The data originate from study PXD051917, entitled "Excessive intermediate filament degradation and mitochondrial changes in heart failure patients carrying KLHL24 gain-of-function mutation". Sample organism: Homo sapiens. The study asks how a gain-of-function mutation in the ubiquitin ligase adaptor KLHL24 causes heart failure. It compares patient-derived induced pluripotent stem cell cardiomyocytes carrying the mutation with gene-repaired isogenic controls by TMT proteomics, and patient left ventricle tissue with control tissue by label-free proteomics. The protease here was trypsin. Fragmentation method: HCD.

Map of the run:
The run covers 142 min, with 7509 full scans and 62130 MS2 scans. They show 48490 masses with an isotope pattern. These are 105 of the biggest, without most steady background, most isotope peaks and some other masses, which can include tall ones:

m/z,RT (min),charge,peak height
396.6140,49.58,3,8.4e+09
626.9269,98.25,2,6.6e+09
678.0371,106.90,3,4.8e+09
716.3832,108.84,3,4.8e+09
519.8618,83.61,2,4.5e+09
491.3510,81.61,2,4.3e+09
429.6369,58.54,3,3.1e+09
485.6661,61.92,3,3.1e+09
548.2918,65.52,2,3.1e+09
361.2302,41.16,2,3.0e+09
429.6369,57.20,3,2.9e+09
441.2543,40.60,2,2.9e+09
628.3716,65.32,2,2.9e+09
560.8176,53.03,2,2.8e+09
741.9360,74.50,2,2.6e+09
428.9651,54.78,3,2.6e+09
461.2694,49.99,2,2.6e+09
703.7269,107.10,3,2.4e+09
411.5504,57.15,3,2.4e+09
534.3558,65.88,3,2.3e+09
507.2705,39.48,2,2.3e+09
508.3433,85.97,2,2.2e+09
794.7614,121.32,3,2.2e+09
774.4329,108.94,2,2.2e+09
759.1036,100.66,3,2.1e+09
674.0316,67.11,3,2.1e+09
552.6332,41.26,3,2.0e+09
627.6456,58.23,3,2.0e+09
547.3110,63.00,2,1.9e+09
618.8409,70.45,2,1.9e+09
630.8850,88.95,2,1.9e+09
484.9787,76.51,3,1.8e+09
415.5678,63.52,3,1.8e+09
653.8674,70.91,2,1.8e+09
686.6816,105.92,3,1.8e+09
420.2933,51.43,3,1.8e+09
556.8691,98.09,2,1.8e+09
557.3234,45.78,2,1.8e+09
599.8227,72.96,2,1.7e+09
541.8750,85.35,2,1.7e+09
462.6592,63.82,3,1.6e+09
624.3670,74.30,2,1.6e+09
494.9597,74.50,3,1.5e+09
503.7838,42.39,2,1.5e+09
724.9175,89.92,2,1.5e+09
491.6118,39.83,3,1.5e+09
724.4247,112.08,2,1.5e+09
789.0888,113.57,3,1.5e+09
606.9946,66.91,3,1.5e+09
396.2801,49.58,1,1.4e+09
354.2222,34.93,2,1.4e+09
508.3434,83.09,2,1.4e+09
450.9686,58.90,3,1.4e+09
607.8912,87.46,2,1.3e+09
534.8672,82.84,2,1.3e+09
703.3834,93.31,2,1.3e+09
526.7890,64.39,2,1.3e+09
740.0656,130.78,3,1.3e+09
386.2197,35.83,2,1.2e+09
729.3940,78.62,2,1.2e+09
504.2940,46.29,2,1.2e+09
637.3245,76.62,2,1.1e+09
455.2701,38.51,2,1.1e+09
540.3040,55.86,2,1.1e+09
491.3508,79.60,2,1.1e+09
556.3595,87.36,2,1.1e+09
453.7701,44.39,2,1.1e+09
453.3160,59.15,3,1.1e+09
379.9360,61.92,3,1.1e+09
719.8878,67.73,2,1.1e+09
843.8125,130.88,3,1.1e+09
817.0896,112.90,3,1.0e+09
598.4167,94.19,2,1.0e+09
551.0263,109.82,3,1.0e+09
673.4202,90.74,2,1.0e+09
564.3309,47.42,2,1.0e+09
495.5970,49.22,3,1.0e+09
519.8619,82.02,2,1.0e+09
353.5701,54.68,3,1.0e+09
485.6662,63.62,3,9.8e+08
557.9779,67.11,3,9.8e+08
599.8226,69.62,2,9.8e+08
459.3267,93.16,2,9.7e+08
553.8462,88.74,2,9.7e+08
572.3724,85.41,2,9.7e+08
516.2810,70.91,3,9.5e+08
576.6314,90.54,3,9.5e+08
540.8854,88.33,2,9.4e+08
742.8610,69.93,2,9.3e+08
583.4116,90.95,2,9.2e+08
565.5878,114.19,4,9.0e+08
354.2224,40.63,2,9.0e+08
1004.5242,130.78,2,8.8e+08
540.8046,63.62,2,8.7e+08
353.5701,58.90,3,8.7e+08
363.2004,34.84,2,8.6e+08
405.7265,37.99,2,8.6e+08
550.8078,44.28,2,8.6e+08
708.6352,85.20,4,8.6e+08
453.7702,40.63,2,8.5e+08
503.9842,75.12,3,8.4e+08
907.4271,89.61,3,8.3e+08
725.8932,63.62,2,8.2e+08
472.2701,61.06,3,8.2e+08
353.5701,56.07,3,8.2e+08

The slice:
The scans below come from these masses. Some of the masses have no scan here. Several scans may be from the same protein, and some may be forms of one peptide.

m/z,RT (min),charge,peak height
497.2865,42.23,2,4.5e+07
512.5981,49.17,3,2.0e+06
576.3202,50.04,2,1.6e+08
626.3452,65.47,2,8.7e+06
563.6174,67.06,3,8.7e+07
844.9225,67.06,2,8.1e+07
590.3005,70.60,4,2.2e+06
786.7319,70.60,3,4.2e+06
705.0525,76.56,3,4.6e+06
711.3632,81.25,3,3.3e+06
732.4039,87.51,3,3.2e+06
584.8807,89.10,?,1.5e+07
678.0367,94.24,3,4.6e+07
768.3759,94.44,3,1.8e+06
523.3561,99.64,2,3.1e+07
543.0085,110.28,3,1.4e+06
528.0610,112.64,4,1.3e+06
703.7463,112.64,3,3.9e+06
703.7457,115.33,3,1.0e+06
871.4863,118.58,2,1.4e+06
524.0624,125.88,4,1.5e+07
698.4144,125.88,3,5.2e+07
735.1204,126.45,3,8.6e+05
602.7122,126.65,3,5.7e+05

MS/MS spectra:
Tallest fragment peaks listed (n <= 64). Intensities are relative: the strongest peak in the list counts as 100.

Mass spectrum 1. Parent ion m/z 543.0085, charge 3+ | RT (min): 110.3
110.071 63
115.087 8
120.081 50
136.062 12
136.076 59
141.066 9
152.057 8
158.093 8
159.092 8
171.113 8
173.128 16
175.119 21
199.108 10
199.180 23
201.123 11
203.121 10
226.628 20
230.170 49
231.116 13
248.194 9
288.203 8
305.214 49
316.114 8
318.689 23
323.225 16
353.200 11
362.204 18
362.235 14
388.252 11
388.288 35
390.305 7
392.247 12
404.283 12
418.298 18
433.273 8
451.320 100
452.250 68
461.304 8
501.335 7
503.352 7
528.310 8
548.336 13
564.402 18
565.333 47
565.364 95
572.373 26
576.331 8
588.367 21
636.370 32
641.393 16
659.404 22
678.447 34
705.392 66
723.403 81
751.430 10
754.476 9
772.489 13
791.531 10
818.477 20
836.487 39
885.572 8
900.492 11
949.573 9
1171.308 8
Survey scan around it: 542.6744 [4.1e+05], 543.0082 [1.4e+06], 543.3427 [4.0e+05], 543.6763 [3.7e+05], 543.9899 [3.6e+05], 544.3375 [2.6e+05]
Putative peptide: [+304.2071]-M[+15.9949]LASILINK[+304.2071]
Estimated confidence: confident
Close rivals: none close
Assigned peaks: int(SI-28) = 173.128, int(SI) = 201.123, cleaved tag = 305.214, y1 = 451.320, b1 = 452.250, b2-64 = 501.335, y2-17 = 548.336, b2 = 565.333, y2 = 565.364, b3-64 = 572.373, b3 = 636.370, b4-64 = 659.404, y3 = 678.447, b4-18 = 705.392, b4 = 723.403, b5-64 = 772.489, y4 = 791.531, b5-18 = 818.477, b5 = 836.487, b6-64 = 885.572, b6 = 949.573

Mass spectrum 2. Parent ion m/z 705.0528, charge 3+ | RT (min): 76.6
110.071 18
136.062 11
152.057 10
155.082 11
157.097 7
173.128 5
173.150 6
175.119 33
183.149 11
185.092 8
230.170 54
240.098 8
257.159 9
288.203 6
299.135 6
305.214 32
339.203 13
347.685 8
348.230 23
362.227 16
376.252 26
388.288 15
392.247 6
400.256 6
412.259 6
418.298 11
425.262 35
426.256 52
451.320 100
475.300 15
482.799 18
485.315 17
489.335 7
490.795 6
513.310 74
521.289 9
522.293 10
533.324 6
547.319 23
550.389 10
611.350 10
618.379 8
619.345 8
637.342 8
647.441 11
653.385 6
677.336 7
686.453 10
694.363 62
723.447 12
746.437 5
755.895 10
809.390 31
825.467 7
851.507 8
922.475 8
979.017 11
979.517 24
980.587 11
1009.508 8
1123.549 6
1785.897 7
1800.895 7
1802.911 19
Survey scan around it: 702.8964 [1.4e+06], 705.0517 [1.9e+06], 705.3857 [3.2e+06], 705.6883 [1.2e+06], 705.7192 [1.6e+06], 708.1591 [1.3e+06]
Putative peptide: [+304.2071]-LAEQEEEPEK[+304.2071]FR
Estimated confidence: probable
Close rivals: none close
Assigned peaks: y1 = 175.119, cleaved tag = 305.214, b1 = 418.298, b2 = 489.335, y5^2 = 490.795, b3 = 618.379, b4 = 746.437, y5 = 980.587
Probable second peptide in the scan: [+304.2071]-AHPLQLEQSSDPSNSIDGPDHLR, 4+, precursor 705.11. Ions: y2 = 288.203, y3 = 425.262, b2 = 513.310, y5 = 637.342, y6 = 694.363, b4 = 723.447, y7 = 809.390, b5 = 851.507, y8 = 922.475, y9 = 1009.508, y10 = 1123.549

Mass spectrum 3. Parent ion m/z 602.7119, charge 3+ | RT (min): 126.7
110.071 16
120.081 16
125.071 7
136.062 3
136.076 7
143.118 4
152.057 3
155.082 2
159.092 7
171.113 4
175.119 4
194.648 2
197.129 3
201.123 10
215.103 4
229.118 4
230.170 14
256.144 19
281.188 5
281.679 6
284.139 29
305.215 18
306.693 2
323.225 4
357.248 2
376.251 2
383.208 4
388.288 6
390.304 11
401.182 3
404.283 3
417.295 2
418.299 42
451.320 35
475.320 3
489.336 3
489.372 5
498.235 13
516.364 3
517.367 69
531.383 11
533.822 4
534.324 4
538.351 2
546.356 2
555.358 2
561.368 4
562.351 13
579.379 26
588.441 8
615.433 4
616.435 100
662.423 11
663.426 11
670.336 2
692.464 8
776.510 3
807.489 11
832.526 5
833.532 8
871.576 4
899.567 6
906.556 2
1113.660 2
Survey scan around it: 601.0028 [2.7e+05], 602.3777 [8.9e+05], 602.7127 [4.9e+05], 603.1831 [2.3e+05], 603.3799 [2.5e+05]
Putative peptide: [+304.2071]-LVVPWVDIQK[+304.2071] with an M+1 precursor
Estimated confidence: confident
Close rivals: none close
Assigned peaks: imm W = 159.092, int(VP) = 197.129, int(DI-28) = 201.123, int(VD) = 215.103, int(DI) = 229.118, int(PW-28) = 256.144, y2-17^2 = 281.679, int(PW) = 284.139, cleaved tag = 305.215, int(VPW) = 383.208, a1 = 390.304, int(WVD) = 401.182, b1 = 418.299, y1 = 451.320, a2 = 489.372, int(PWVD) = 498.235, b2 = 517.367, y2-18 = 561.368, y2-17 = 562.351, y2 = 579.379, a3 = 588.441, b3 = 616.435, y3 = 692.464, y4 = 807.489, a5 = 871.576, b5 = 899.567, y5 = 906.556, b7 = 1113.660

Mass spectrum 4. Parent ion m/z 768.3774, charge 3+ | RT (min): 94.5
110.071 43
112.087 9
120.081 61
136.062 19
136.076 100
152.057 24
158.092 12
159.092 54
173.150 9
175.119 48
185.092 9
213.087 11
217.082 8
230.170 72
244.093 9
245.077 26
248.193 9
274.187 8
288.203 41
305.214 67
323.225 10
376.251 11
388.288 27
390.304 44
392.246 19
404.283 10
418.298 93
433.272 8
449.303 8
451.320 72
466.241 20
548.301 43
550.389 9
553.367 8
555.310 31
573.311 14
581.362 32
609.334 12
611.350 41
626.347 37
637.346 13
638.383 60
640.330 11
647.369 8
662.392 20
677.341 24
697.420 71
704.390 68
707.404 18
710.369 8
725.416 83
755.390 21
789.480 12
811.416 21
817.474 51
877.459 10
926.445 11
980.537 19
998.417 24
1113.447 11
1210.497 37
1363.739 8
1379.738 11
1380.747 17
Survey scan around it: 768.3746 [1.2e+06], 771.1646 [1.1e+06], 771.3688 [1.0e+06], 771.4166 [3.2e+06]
Putative peptide: [+304.2071]-GADVGLYIPDSSNEDQYR
Estimated confidence: confident
Close rivals: none close
Assigned peaks: imm R-17 = 112.087, imm Y = 136.076, y1-17 = 158.092, y1 = 175.119, cleaved tag = 305.214, b2 = 433.272, y3 = 466.241, b3 = 548.301, b4 = 647.369, b5 = 704.390, a6 = 789.480, b6 = 817.474, b7 = 980.537, y8 = 998.417, y9 = 1113.447, y10 = 1210.497

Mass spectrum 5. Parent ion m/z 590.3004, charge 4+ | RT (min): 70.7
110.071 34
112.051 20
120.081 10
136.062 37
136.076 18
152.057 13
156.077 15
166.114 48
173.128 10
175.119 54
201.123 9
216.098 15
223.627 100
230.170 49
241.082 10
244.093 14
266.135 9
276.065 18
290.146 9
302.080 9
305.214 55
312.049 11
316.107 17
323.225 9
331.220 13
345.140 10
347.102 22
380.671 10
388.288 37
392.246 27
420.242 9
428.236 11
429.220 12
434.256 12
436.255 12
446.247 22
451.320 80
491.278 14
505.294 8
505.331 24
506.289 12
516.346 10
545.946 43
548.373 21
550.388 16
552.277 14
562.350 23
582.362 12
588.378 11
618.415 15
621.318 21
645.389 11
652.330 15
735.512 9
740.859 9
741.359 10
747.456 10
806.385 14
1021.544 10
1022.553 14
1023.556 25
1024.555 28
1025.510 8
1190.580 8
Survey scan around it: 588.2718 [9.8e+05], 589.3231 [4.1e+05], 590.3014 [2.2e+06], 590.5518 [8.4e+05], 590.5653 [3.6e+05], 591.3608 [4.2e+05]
Putative peptide: [+304.2071]-SNDSQQQDVSEFTHK[+304.2071]
Estimated confidence: probable
Close rivals: none close
Assigned peaks: imm H = 110.071, imm F = 120.081, cleaved tag = 305.214, b1 = 392.246, y1 = 451.320, b2 = 506.289, y2 = 588.378, b3 = 621.318

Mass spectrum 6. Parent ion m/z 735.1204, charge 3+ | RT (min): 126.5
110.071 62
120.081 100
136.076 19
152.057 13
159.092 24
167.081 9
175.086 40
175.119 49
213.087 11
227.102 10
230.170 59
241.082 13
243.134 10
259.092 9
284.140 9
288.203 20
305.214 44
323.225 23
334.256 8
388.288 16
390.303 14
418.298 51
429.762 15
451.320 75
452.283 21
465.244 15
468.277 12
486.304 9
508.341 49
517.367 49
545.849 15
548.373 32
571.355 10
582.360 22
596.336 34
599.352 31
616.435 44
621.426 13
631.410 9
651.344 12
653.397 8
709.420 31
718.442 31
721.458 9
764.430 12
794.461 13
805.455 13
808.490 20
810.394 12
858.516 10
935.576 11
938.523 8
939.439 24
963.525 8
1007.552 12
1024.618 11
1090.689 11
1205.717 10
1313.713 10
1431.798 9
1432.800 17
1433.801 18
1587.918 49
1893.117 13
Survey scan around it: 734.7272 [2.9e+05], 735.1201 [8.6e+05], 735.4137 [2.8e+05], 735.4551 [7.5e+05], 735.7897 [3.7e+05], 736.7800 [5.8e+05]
Putative peptide: [+304.2071]-LVVPWVDIQK[+304.2071]LER
Estimated confidence: confident
Close rivals: none close
Assigned peaks: imm W = 159.092, y1 = 175.119, cleaved tag = 305.214, a1 = 390.303, b1 = 418.298, b2 = 517.367, y6^2 = 545.849, b3 = 616.435, y10^2 = 794.461, y6 = 1090.689, y7 = 1205.717, y10 = 1587.918

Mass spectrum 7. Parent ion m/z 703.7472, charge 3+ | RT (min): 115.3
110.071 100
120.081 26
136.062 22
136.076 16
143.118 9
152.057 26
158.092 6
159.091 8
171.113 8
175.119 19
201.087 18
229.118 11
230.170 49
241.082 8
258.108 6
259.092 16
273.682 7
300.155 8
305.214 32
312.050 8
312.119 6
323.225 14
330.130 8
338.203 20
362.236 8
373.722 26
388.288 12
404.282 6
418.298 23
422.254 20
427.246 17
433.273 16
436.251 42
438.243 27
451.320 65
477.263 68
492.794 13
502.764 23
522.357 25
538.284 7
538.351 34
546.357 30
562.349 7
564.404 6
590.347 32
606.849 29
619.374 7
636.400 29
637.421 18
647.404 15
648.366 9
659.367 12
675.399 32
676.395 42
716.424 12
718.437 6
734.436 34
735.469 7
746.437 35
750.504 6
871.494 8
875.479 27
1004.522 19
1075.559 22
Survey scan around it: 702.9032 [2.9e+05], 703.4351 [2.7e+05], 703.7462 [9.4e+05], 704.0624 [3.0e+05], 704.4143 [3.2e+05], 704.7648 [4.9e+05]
Putative peptide: [+304.2071]-QITSHLLDM[+15.9949]LVSK[+304.2071]
Estimated confidence: confident
Close rivals: none close
Assigned peaks: imm H = 110.071, cleaved tag = 305.214, b5-18^2 = 427.246, b1 = 433.273, b5^2 = 436.251, y1 = 451.320, b6^2 = 492.794, y2 = 538.351, b2 = 546.357, b8^2 = 606.849, y3 = 637.421, b3 = 647.404, b4-18 = 716.424, b4 = 734.436, y4 = 750.504, b5 = 871.494
Probable second peptide in the scan: [+304.2071]-LQEAEEAVEAVNAK[+304.2071], 3+, precursor 703.73. Ions: y2 = 522.357, y3 = 636.400, b3 = 675.399, y4 = 735.469, b4 = 746.437, b5 = 875.479, b6 = 1004.522, b7 = 1075.559

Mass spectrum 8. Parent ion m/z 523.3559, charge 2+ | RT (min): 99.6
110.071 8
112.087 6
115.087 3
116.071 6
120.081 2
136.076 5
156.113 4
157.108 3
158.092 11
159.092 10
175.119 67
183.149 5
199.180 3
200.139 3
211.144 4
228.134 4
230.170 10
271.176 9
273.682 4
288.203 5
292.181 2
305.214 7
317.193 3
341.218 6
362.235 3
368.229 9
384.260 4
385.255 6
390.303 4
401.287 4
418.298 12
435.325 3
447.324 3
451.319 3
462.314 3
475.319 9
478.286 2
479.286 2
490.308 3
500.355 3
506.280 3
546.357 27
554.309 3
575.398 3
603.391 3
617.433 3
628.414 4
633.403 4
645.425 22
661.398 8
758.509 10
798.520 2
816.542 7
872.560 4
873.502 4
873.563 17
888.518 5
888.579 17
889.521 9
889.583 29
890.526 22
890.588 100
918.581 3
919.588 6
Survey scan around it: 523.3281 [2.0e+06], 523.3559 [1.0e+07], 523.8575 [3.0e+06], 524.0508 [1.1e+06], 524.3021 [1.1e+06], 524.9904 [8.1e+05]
Putative peptide: [+304.2071]-LGAVILR
Estimated confidence: confident
Close rivals: none close
Assigned peaks: imm R-17 = 112.087, y1-18 = 157.108, y1-17 = 158.092, y1 = 175.119, int(GAV) = 228.134, y2-17 = 271.176, y2 = 288.203, cleaved tag = 305.214, int(GAVI) = 341.218, y3-17 = 384.260, a1 = 390.303, y3 = 401.287, b1 = 418.298, a2 = 447.324, b2 = 475.319, y4 = 500.355, b3 = 546.357, a4 = 617.433, y6 = 628.414, b4 = 645.425, b5 = 758.509

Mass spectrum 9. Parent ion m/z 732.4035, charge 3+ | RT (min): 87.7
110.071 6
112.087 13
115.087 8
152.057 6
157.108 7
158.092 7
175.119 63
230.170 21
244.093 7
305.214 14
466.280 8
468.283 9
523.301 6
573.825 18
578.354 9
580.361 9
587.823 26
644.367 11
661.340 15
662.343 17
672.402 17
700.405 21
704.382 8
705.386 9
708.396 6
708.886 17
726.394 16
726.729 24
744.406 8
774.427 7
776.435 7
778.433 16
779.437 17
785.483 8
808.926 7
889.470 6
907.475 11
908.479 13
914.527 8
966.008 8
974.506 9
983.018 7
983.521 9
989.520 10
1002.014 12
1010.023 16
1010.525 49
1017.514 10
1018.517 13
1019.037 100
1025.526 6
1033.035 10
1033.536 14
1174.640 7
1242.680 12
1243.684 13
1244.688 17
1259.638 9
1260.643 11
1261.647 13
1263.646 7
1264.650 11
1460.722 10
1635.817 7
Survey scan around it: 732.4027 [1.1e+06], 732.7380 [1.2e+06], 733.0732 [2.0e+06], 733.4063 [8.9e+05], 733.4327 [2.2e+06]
Putative peptide: no peptide assigned

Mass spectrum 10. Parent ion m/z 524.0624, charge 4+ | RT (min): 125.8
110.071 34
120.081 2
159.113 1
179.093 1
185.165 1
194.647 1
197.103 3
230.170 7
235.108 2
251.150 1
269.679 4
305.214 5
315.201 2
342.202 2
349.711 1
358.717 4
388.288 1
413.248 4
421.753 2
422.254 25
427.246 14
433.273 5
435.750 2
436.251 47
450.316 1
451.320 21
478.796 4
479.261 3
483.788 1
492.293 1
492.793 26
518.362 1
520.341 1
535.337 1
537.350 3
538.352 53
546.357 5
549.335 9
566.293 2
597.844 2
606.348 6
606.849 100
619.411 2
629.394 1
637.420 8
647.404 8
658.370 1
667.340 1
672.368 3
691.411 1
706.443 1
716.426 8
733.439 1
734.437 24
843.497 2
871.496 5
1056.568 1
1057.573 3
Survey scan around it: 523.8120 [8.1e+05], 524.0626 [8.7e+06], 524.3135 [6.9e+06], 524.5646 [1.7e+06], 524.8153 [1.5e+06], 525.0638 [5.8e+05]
Relative to scan 7, the neutral mass is about 16.00 Da lighter. Shared peaks include that scan's b4, b5, b5^2, b6^2, b8^2, y1, y2 and y3.
Putative peptide: [+304.2071]-QITSHLLDMLVSK[+304.2071]
Estimated confidence: confident
Close rivals: none close
Assigned peaks: imm H = 110.071, int(HL) = 251.150, y2^2 = 269.679, cleaved tag = 305.214, int(LLD) = 342.202, b5-18^2 = 427.246, b1 = 433.273, b5^2 = 436.251, y1 = 451.320, int(HLLD) = 479.261, b6-18^2 = 483.788, b6^2 = 492.793, a2 = 518.362, y2-18 = 520.341, y2 = 538.352, b2 = 546.357, b7^2 = 549.335, b8-18^2 = 597.844, b8^2 = 606.849, a3 = 619.411, b3-18 = 629.394, y3 = 637.420, b3 = 647.404, b9^2 = 672.368, a4 = 706.443, b4-18 = 716.426, b4 = 734.437, a5 = 843.497, b5 = 871.496

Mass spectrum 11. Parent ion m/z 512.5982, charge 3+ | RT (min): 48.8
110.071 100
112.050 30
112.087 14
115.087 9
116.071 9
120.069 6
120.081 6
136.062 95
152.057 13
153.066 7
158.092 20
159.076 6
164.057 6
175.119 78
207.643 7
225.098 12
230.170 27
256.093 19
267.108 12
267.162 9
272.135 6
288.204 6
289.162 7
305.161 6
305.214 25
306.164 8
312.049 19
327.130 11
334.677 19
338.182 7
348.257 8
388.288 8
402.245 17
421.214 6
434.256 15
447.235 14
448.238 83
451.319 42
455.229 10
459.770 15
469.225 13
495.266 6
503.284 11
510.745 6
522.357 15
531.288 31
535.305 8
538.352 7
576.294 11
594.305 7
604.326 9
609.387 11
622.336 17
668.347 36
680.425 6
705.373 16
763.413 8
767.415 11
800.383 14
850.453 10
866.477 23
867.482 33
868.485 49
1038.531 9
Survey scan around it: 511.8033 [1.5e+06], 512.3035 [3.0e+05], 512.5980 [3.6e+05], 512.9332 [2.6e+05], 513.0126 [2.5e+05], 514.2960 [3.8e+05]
Putative peptide: [+304.2071]-ETSM[+15.9949]VHELNR
Estimated confidence: confident
Close rivals: none close
Assigned peaks: imm H = 110.071, imm R-17 = 112.087, y1-17 = 158.092, y1 = 175.119, y2-17 = 272.135, y2 = 289.162, cleaved tag = 305.214, y5^2 = 334.677, y3 = 402.245, b1 = 434.256, y4 = 531.288, b2 = 535.305, b3-18 = 604.326, b3 = 622.336, y5 = 668.347, b4-64 = 705.373, y6 = 767.415, y7-64 = 850.453, y9-64 = 1038.531

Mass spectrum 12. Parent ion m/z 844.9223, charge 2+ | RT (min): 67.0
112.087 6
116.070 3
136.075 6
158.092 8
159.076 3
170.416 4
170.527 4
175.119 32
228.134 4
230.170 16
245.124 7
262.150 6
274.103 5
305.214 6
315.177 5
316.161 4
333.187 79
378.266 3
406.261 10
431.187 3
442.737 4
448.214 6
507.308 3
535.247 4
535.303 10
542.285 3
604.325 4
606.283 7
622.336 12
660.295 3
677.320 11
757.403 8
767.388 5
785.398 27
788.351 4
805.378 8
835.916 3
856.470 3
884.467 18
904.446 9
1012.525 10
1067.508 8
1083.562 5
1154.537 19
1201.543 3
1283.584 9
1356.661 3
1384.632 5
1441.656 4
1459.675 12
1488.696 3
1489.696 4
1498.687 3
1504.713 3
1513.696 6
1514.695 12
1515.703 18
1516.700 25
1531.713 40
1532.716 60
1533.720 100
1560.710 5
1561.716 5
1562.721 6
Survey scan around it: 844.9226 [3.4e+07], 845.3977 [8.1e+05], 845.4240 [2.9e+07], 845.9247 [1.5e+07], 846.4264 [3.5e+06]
Putative peptide: [+304.2071]-TESYVQAASDASR
Estimated confidence: confident
Close rivals: none close
Assigned peaks: imm R-17 = 112.087, imm Y = 136.075, y1-17 = 158.092, int(AS) = 159.076, y1 = 175.119, int(VQ) = 228.134, y2-17 = 245.124, y2 = 262.150, int(ASD) = 274.103, cleaved tag = 305.214, y3-18 = 315.177, y3-17 = 316.161, y3 = 333.187, a1 = 378.266, b1 = 406.261, y4-17 = 431.187, y4 = 448.214, a2 = 507.308, y5 = 535.247, b2 = 535.303, b3-18 = 604.325, y6 = 606.283, b3 = 622.336, y7-17 = 660.295, y7 = 677.320, a4 = 757.403, b4-18 = 767.388, b4 = 785.398, y8-17 = 788.351, y8 = 805.378, prec-18^2 = 835.916, a5 = 856.470, b5 = 884.467, y9 = 904.446, b6 = 1012.525, y10 = 1067.508, b7 = 1083.562, y11 = 1154.537, y12 = 1283.584, b10 = 1356.661

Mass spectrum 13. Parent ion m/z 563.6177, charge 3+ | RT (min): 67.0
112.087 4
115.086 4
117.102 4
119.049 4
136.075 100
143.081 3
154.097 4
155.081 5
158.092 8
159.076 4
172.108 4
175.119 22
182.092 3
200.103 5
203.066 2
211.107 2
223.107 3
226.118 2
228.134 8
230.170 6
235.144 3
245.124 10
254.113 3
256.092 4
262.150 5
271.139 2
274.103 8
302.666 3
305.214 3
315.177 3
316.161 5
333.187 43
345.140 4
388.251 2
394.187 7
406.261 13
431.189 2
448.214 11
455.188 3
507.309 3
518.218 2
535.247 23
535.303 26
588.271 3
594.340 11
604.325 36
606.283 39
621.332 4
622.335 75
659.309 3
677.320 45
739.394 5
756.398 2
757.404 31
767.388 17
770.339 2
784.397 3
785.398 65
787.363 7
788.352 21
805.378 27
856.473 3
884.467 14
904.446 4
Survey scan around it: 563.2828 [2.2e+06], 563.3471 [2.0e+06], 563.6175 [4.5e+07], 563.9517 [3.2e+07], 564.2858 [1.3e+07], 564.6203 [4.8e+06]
Same neutral mass as scan 12, in a different charge state and at about the same time. Shared peaks include scan 12's y2, y3, y4, y5, y6, y7, y8 and y9.
Putative peptide: [+304.2071]-TESYVQAASDASR
Estimated confidence: confident
Close rivals: none close
Assigned peaks: imm R-17 = 112.087, int(AA-28) = 115.086, imm Y = 136.075, int(AA) = 143.081, y1-17 = 158.092, int(AS) = 159.076, int(QA-28) = 172.108, y1 = 175.119, int(QA) = 200.103, int(SD) = 203.066, int(VQ) = 228.134, y2-17 = 245.124, int(ASD-18) = 256.092, y2 = 262.150, int(QAA) = 271.139, int(ASD) = 274.103, cleaved tag = 305.214, y3-18 = 315.177, y3-17 = 316.161, y3 = 333.187, int(AASD) = 345.140, y8-18^2 = 394.187, b1 = 406.261, y4-17 = 431.189, y4 = 448.214, a2 = 507.309, y5-17 = 518.218, y5 = 535.247, b2 = 535.303, y6-18 = 588.271, a3 = 594.340, b3-18 = 604.325, y6 = 606.283, b3 = 622.335, y7-18 = 659.309, y7 = 677.320, a4 = 757.404, b4-18 = 767.388, b4 = 785.398, y8-18 = 787.363, y8-17 = 788.352, y8 = 805.378, a5 = 856.473, b5 = 884.467, y9 = 904.446

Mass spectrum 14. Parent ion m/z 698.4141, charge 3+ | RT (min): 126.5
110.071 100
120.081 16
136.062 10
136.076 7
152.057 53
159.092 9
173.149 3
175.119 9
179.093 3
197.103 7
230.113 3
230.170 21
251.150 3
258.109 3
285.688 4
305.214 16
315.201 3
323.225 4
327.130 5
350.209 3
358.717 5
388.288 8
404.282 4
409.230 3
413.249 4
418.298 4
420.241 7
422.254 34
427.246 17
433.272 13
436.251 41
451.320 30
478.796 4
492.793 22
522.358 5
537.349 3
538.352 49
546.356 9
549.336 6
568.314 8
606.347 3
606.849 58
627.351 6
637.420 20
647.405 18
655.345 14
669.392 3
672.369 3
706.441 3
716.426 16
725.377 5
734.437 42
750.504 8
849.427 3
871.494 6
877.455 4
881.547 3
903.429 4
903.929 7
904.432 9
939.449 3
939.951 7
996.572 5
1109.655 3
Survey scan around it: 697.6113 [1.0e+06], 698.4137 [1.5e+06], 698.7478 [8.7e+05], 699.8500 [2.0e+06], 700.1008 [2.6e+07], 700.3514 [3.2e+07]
The same neutral mass as scan 10, at another charge. The peaks in common include that scan's b5^2, b6^2, b7^2, b8^2, b9^2, y1, y2 and y3.
Putative peptide: [+304.2071]-QITSHLLDMLVSK[+304.2071]
Estimated confidence: confident
Close rivals: none close
Assigned peaks: imm H = 110.071, int(HL) = 251.150, cleaved tag = 305.214, b5-18^2 = 427.246, b1 = 433.272, b5^2 = 436.251, y1 = 451.320, b6^2 = 492.793, y2 = 538.352, b2 = 546.356, b7^2 = 549.336, b8^2 = 606.849, y3 = 637.420, b3 = 647.405, b9^2 = 672.369, a4 = 706.441, b4-18 = 716.426, b4 = 734.437, y4 = 750.504, b5 = 871.494, y5 = 881.547, y6 = 996.572, y7 = 1109.655

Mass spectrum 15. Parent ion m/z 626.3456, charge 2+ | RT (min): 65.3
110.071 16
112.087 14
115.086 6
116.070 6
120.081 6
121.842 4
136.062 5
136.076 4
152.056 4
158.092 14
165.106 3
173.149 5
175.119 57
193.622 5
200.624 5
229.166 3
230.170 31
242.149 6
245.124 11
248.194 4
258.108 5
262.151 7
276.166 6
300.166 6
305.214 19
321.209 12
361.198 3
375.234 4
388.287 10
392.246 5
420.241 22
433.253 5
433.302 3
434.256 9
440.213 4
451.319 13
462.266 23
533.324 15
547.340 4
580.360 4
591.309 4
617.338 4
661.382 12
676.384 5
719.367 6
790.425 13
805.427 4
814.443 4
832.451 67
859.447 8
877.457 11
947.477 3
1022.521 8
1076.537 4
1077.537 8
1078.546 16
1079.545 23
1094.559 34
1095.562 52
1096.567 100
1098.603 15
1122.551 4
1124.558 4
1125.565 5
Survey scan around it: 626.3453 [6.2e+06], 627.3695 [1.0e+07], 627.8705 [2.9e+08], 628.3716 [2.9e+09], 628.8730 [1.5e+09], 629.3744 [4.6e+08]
Putative peptide: [+304.2071]-DLQESISR
Estimated confidence: confident
Close rivals: none close
Assigned peaks: imm R-17 = 112.087, y1-17 = 158.092, y1 = 175.119, y2-17 = 245.124, y2 = 262.151, cleaved tag = 305.214, y3 = 375.234, a1 = 392.246, b1 = 420.241, y4 = 462.266, b2 = 533.324, y5 = 591.309, prec-18^2 = 617.338, b3 = 661.382, y6 = 719.367, b4 = 790.425, y7-18 = 814.443, y7 = 832.451, b5-18 = 859.447, b5 = 877.457

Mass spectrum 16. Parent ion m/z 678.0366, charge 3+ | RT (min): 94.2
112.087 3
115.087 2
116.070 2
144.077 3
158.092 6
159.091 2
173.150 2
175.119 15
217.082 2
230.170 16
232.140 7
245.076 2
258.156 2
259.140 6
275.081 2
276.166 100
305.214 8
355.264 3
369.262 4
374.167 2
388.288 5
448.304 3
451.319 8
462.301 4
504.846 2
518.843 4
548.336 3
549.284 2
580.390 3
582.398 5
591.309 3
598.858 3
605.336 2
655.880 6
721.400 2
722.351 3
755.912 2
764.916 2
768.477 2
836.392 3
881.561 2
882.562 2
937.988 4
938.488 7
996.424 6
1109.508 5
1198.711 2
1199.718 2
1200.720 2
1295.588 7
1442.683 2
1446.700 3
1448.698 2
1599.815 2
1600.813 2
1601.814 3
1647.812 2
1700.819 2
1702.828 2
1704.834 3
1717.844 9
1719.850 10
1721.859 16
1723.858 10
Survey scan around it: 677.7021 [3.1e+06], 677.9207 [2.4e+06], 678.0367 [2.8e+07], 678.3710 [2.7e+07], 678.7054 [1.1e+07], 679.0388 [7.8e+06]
Putative peptide: [+304.2071]-K[+304.2071]WLC[+57.0215]NMSIDTR
Estimated confidence: confident
Close rivals: none close
Assigned peaks: imm R-17 = 112.087, y1-17 = 158.092, imm W = 159.091, y1 = 175.119, int(DT) = 217.082, y2-18 = 258.156, y2-17 = 259.140, int(C[+57.0215]N) = 275.081, y2 = 276.166, cleaved tag = 305.214, b1^2 = 369.262, y3-17 = 374.167, b2^2 = 462.301, b3^2 = 518.843, y5 = 591.309, b4^2 = 598.858, b5^2 = 655.880, b6^2 = 721.400, y6 = 722.351, b7-18^2 = 755.912, b7^2 = 764.916, y7 = 836.392, y8 = 996.424, y9 = 1109.508, y10 = 1295.588

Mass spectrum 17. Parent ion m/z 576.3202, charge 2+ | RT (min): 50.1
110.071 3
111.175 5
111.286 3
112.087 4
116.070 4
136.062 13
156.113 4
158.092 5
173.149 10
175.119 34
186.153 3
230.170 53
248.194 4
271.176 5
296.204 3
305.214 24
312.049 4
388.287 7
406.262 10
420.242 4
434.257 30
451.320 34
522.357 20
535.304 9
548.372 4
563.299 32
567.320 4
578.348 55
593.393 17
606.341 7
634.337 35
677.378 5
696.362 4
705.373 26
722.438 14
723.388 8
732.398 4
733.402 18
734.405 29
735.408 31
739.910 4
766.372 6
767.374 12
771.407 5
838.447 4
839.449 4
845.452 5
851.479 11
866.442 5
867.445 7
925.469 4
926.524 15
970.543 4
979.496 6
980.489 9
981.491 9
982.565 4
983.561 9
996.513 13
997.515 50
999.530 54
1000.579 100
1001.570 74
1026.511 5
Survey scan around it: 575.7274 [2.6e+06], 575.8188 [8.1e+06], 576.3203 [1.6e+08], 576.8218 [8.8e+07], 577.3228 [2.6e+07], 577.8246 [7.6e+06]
Putative peptide: no reliable match

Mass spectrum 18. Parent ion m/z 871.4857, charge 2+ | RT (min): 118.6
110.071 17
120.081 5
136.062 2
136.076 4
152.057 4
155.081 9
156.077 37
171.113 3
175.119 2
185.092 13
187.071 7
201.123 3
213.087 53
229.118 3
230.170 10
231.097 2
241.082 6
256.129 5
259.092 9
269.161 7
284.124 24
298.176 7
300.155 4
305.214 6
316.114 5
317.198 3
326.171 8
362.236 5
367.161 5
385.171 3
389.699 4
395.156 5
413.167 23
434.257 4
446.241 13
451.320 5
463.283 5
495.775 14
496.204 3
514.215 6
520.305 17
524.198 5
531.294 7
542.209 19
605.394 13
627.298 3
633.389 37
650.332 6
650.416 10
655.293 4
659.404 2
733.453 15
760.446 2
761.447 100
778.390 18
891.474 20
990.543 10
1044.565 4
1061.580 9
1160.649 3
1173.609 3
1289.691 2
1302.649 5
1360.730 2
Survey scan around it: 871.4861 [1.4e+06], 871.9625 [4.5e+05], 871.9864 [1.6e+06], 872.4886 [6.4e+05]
Putative peptide: [+304.2071]-ETDQLVAVEALIH
Estimated confidence: confident
Close rivals: none close
Assigned peaks: imm H = 110.071, y1 = 156.077, y2 = 269.161, int(AVE) = 300.155, cleaved tag = 305.214, b1 = 434.257, b3 = 650.332, b4 = 778.390, b5 = 891.474, b6 = 990.543, b7 = 1061.580, b8 = 1160.649, b9 = 1289.691, b10 = 1360.730

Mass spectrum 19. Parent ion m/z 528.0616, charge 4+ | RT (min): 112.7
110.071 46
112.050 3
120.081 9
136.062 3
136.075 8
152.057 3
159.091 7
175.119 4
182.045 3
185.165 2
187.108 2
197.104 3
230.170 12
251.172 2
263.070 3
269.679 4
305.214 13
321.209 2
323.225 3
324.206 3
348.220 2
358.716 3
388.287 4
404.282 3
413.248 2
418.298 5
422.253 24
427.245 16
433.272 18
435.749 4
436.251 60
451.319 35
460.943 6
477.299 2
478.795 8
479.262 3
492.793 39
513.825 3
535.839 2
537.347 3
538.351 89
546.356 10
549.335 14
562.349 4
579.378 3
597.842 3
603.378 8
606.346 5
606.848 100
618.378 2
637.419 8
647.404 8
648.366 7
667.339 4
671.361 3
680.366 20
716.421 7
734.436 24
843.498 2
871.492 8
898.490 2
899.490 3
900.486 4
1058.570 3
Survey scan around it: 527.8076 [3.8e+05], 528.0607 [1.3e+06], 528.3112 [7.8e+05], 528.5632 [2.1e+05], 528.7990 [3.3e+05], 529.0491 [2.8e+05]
Same neutral mass as scan 7, in a different charge state, but 3 min earlier. Recurring here: that scan's b4, b5, b5^2, b6^2, b8^2, y1, y2 and y3.
Putative peptide: [+304.2071]-QITSHLLDM[+15.9949]LVSK[+304.2071]
Estimated confidence: confident
Close rivals: none close
Assigned peaks: imm H = 110.071, int(VS) = 187.108, int(DM[+15.9949]) = 263.070, y2^2 = 269.679, cleaved tag = 305.214, b5-18^2 = 427.245, b1 = 433.272, b5^2 = 436.251, y1 = 451.319, int(HLLD) = 479.262, b6^2 = 492.793, y2 = 538.351, b2 = 546.356, b7^2 = 549.335, b8-18^2 = 597.842, b8^2 = 606.848, y3 = 637.419, b3 = 647.404, b9-18^2 = 671.361, b9^2 = 680.366, b4-18 = 716.421, b4 = 734.436, a5 = 843.498, b5 = 871.492

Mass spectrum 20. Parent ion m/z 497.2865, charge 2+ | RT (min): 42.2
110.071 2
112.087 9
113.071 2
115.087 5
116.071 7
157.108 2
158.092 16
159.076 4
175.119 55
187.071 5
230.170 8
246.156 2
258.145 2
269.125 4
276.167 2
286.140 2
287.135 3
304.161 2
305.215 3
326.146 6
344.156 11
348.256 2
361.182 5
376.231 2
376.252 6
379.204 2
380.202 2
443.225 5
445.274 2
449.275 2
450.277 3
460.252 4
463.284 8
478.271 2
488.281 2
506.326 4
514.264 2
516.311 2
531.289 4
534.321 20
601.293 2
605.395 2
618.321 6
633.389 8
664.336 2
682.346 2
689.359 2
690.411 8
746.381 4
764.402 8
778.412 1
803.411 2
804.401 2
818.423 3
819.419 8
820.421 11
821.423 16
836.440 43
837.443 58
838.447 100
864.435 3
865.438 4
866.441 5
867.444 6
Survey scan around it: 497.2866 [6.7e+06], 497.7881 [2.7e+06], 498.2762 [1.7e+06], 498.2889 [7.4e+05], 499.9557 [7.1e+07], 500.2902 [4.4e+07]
Putative peptide: [+304.2071]-ASAVGER
Estimated confidence: confident
Close rivals: none close
Assigned peaks: imm R-17 = 112.087, y1-18 = 157.108, y1-17 = 158.092, y1 = 175.119, int(SAV) = 258.145, int(VGE) = 286.140, y2-17 = 287.135, y2 = 304.161, cleaved tag = 305.215, y3-17 = 344.156, a1 = 348.256, y3 = 361.182, b1 = 376.252, y4-17 = 443.225, b2-18 = 445.274, y4 = 460.252, b2 = 463.284, prec-18^2 = 488.281, a3 = 506.326, y5-17 = 514.264, b3-18 = 516.311, y5 = 531.289, b3 = 534.321, y6-17 = 601.293, a4 = 605.395, y6 = 618.321, b4 = 633.389, b5 = 690.411

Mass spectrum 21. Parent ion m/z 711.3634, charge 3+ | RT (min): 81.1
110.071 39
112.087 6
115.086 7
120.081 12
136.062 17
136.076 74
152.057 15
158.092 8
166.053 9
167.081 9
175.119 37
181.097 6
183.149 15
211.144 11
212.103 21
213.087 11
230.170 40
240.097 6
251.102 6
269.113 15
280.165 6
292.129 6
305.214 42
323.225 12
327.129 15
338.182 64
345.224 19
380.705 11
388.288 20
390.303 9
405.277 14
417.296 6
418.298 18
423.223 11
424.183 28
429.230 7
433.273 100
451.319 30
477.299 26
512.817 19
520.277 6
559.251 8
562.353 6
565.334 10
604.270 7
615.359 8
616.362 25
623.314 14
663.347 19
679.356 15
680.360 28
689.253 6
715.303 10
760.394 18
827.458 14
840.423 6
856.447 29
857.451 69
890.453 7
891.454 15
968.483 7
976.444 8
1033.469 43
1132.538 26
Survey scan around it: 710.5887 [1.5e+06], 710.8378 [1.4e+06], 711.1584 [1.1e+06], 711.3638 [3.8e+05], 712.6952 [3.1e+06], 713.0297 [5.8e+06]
Putative peptide: [+304.2071]-QPPGGDYQQPPPLDYR
Estimated confidence: probable
Close rivals: none close
Assigned peaks: imm R-17 = 112.087, imm Y = 136.076, y1-17 = 158.092, y1 = 175.119, int(PGG) = 212.103, cleaved tag = 305.214, int(PGGD) = 327.129, y2 = 338.182, y6^2 = 380.705, a1 = 405.277, int(PPLD) = 423.223, int(PPGGD) = 424.183, y7^2 = 429.230, b1 = 433.273, int(PPPLD) = 520.277, y5 = 663.347, y6 = 760.394, y7-17 = 840.423, b6 = 856.447, y7 = 857.451, y8-17 = 968.483

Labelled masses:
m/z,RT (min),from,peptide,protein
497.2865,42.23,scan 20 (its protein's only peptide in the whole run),[+304.2071]-ASAVGER,HEXB (rests on one peptide)
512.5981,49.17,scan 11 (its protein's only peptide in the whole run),[+304.2071]-ETSM[+15.9949]VHELNR,SEC61A1 (rests on one peptide)
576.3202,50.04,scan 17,unlabelled,-
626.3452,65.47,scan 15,[+304.2071]-DLQESISR,USP25
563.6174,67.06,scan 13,[+304.2071]-TESYVQAASDASR,UNC45B
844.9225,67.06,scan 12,[+304.2071]-TESYVQAASDASR,UNC45B
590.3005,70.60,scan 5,[+304.2071]-SNDSQQQDVSEFTHK[+304.2071],USP25
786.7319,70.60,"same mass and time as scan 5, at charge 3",[+304.2071]-SNDSQQQDVSEFTHK[+304.2071],USP25
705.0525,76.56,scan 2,[+304.2071]-LAEQEEEPEK[+304.2071]FR,TBC1D8
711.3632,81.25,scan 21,[+304.2071]-QPPGGDYQQPPPLDYR,MAGI2
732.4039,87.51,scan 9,unlabelled,-
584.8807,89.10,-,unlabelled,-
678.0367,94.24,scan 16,[+304.2071]-K[+304.2071]WLC[+57.0215]NMSIDTR,UNC45B
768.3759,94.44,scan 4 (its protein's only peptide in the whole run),[+304.2071]-GADVGLYIPDSSNEDQYR,MED13L (rests on one peptide)
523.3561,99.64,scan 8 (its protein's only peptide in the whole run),[+304.2071]-LGAVILR,PKD1 (rests on one peptide)
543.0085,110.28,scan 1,[+304.2071]-M[+15.9949]LASILINK[+304.2071],UNC45B
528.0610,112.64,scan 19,[+304.2071]-QITSHLLDM[+15.9949]LVSK[+304.2071],UNC45B
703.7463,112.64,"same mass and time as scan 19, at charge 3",[+304.2071]-QITSHLLDM[+15.9949]LVSK[+304.2071],UNC45B
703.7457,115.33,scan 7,[+304.2071]-QITSHLLDM[+15.9949]LVSK[+304.2071],UNC45B
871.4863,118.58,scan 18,[+304.2071]-ETDQLVAVEALIH,UNC45B
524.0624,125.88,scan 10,[+304.2071]-QITSHLLDMLVSK[+304.2071],UNC45B
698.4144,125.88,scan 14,[+304.2071]-QITSHLLDMLVSK[+304.2071],UNC45B
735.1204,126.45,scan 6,[+304.2071]-LVVPWVDIQK[+304.2071]LER,TBC1D8
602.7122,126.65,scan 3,[+304.2071]-LVVPWVDIQK[+304.2071] with an M+1 precursor,TBC1D8

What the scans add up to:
- Scans 1, 7, 10, 12, 13, 14, 16, 18 and 19: 5 peptides of Protein unc-45 homolog B (UNC45B, Q8IWX7). These scans cover residues 56-68, 277-289, 353-361, 435-447 and 516-526 of its 931 residues.
- Scans 2, 3 and 6: 3 peptides of TBC1 domain family member 8 (TBC1D8, O95759). These scans cover residues 130-141 and 198-210 of its 1140 residues.
- Scans 5 and 15: 2 peptides of Ubiquitin carboxyl-terminal hydrolase 25 (USP25, Q9UHP3). These scans cover residues 255-269 and 565-572 of its 1055 residues.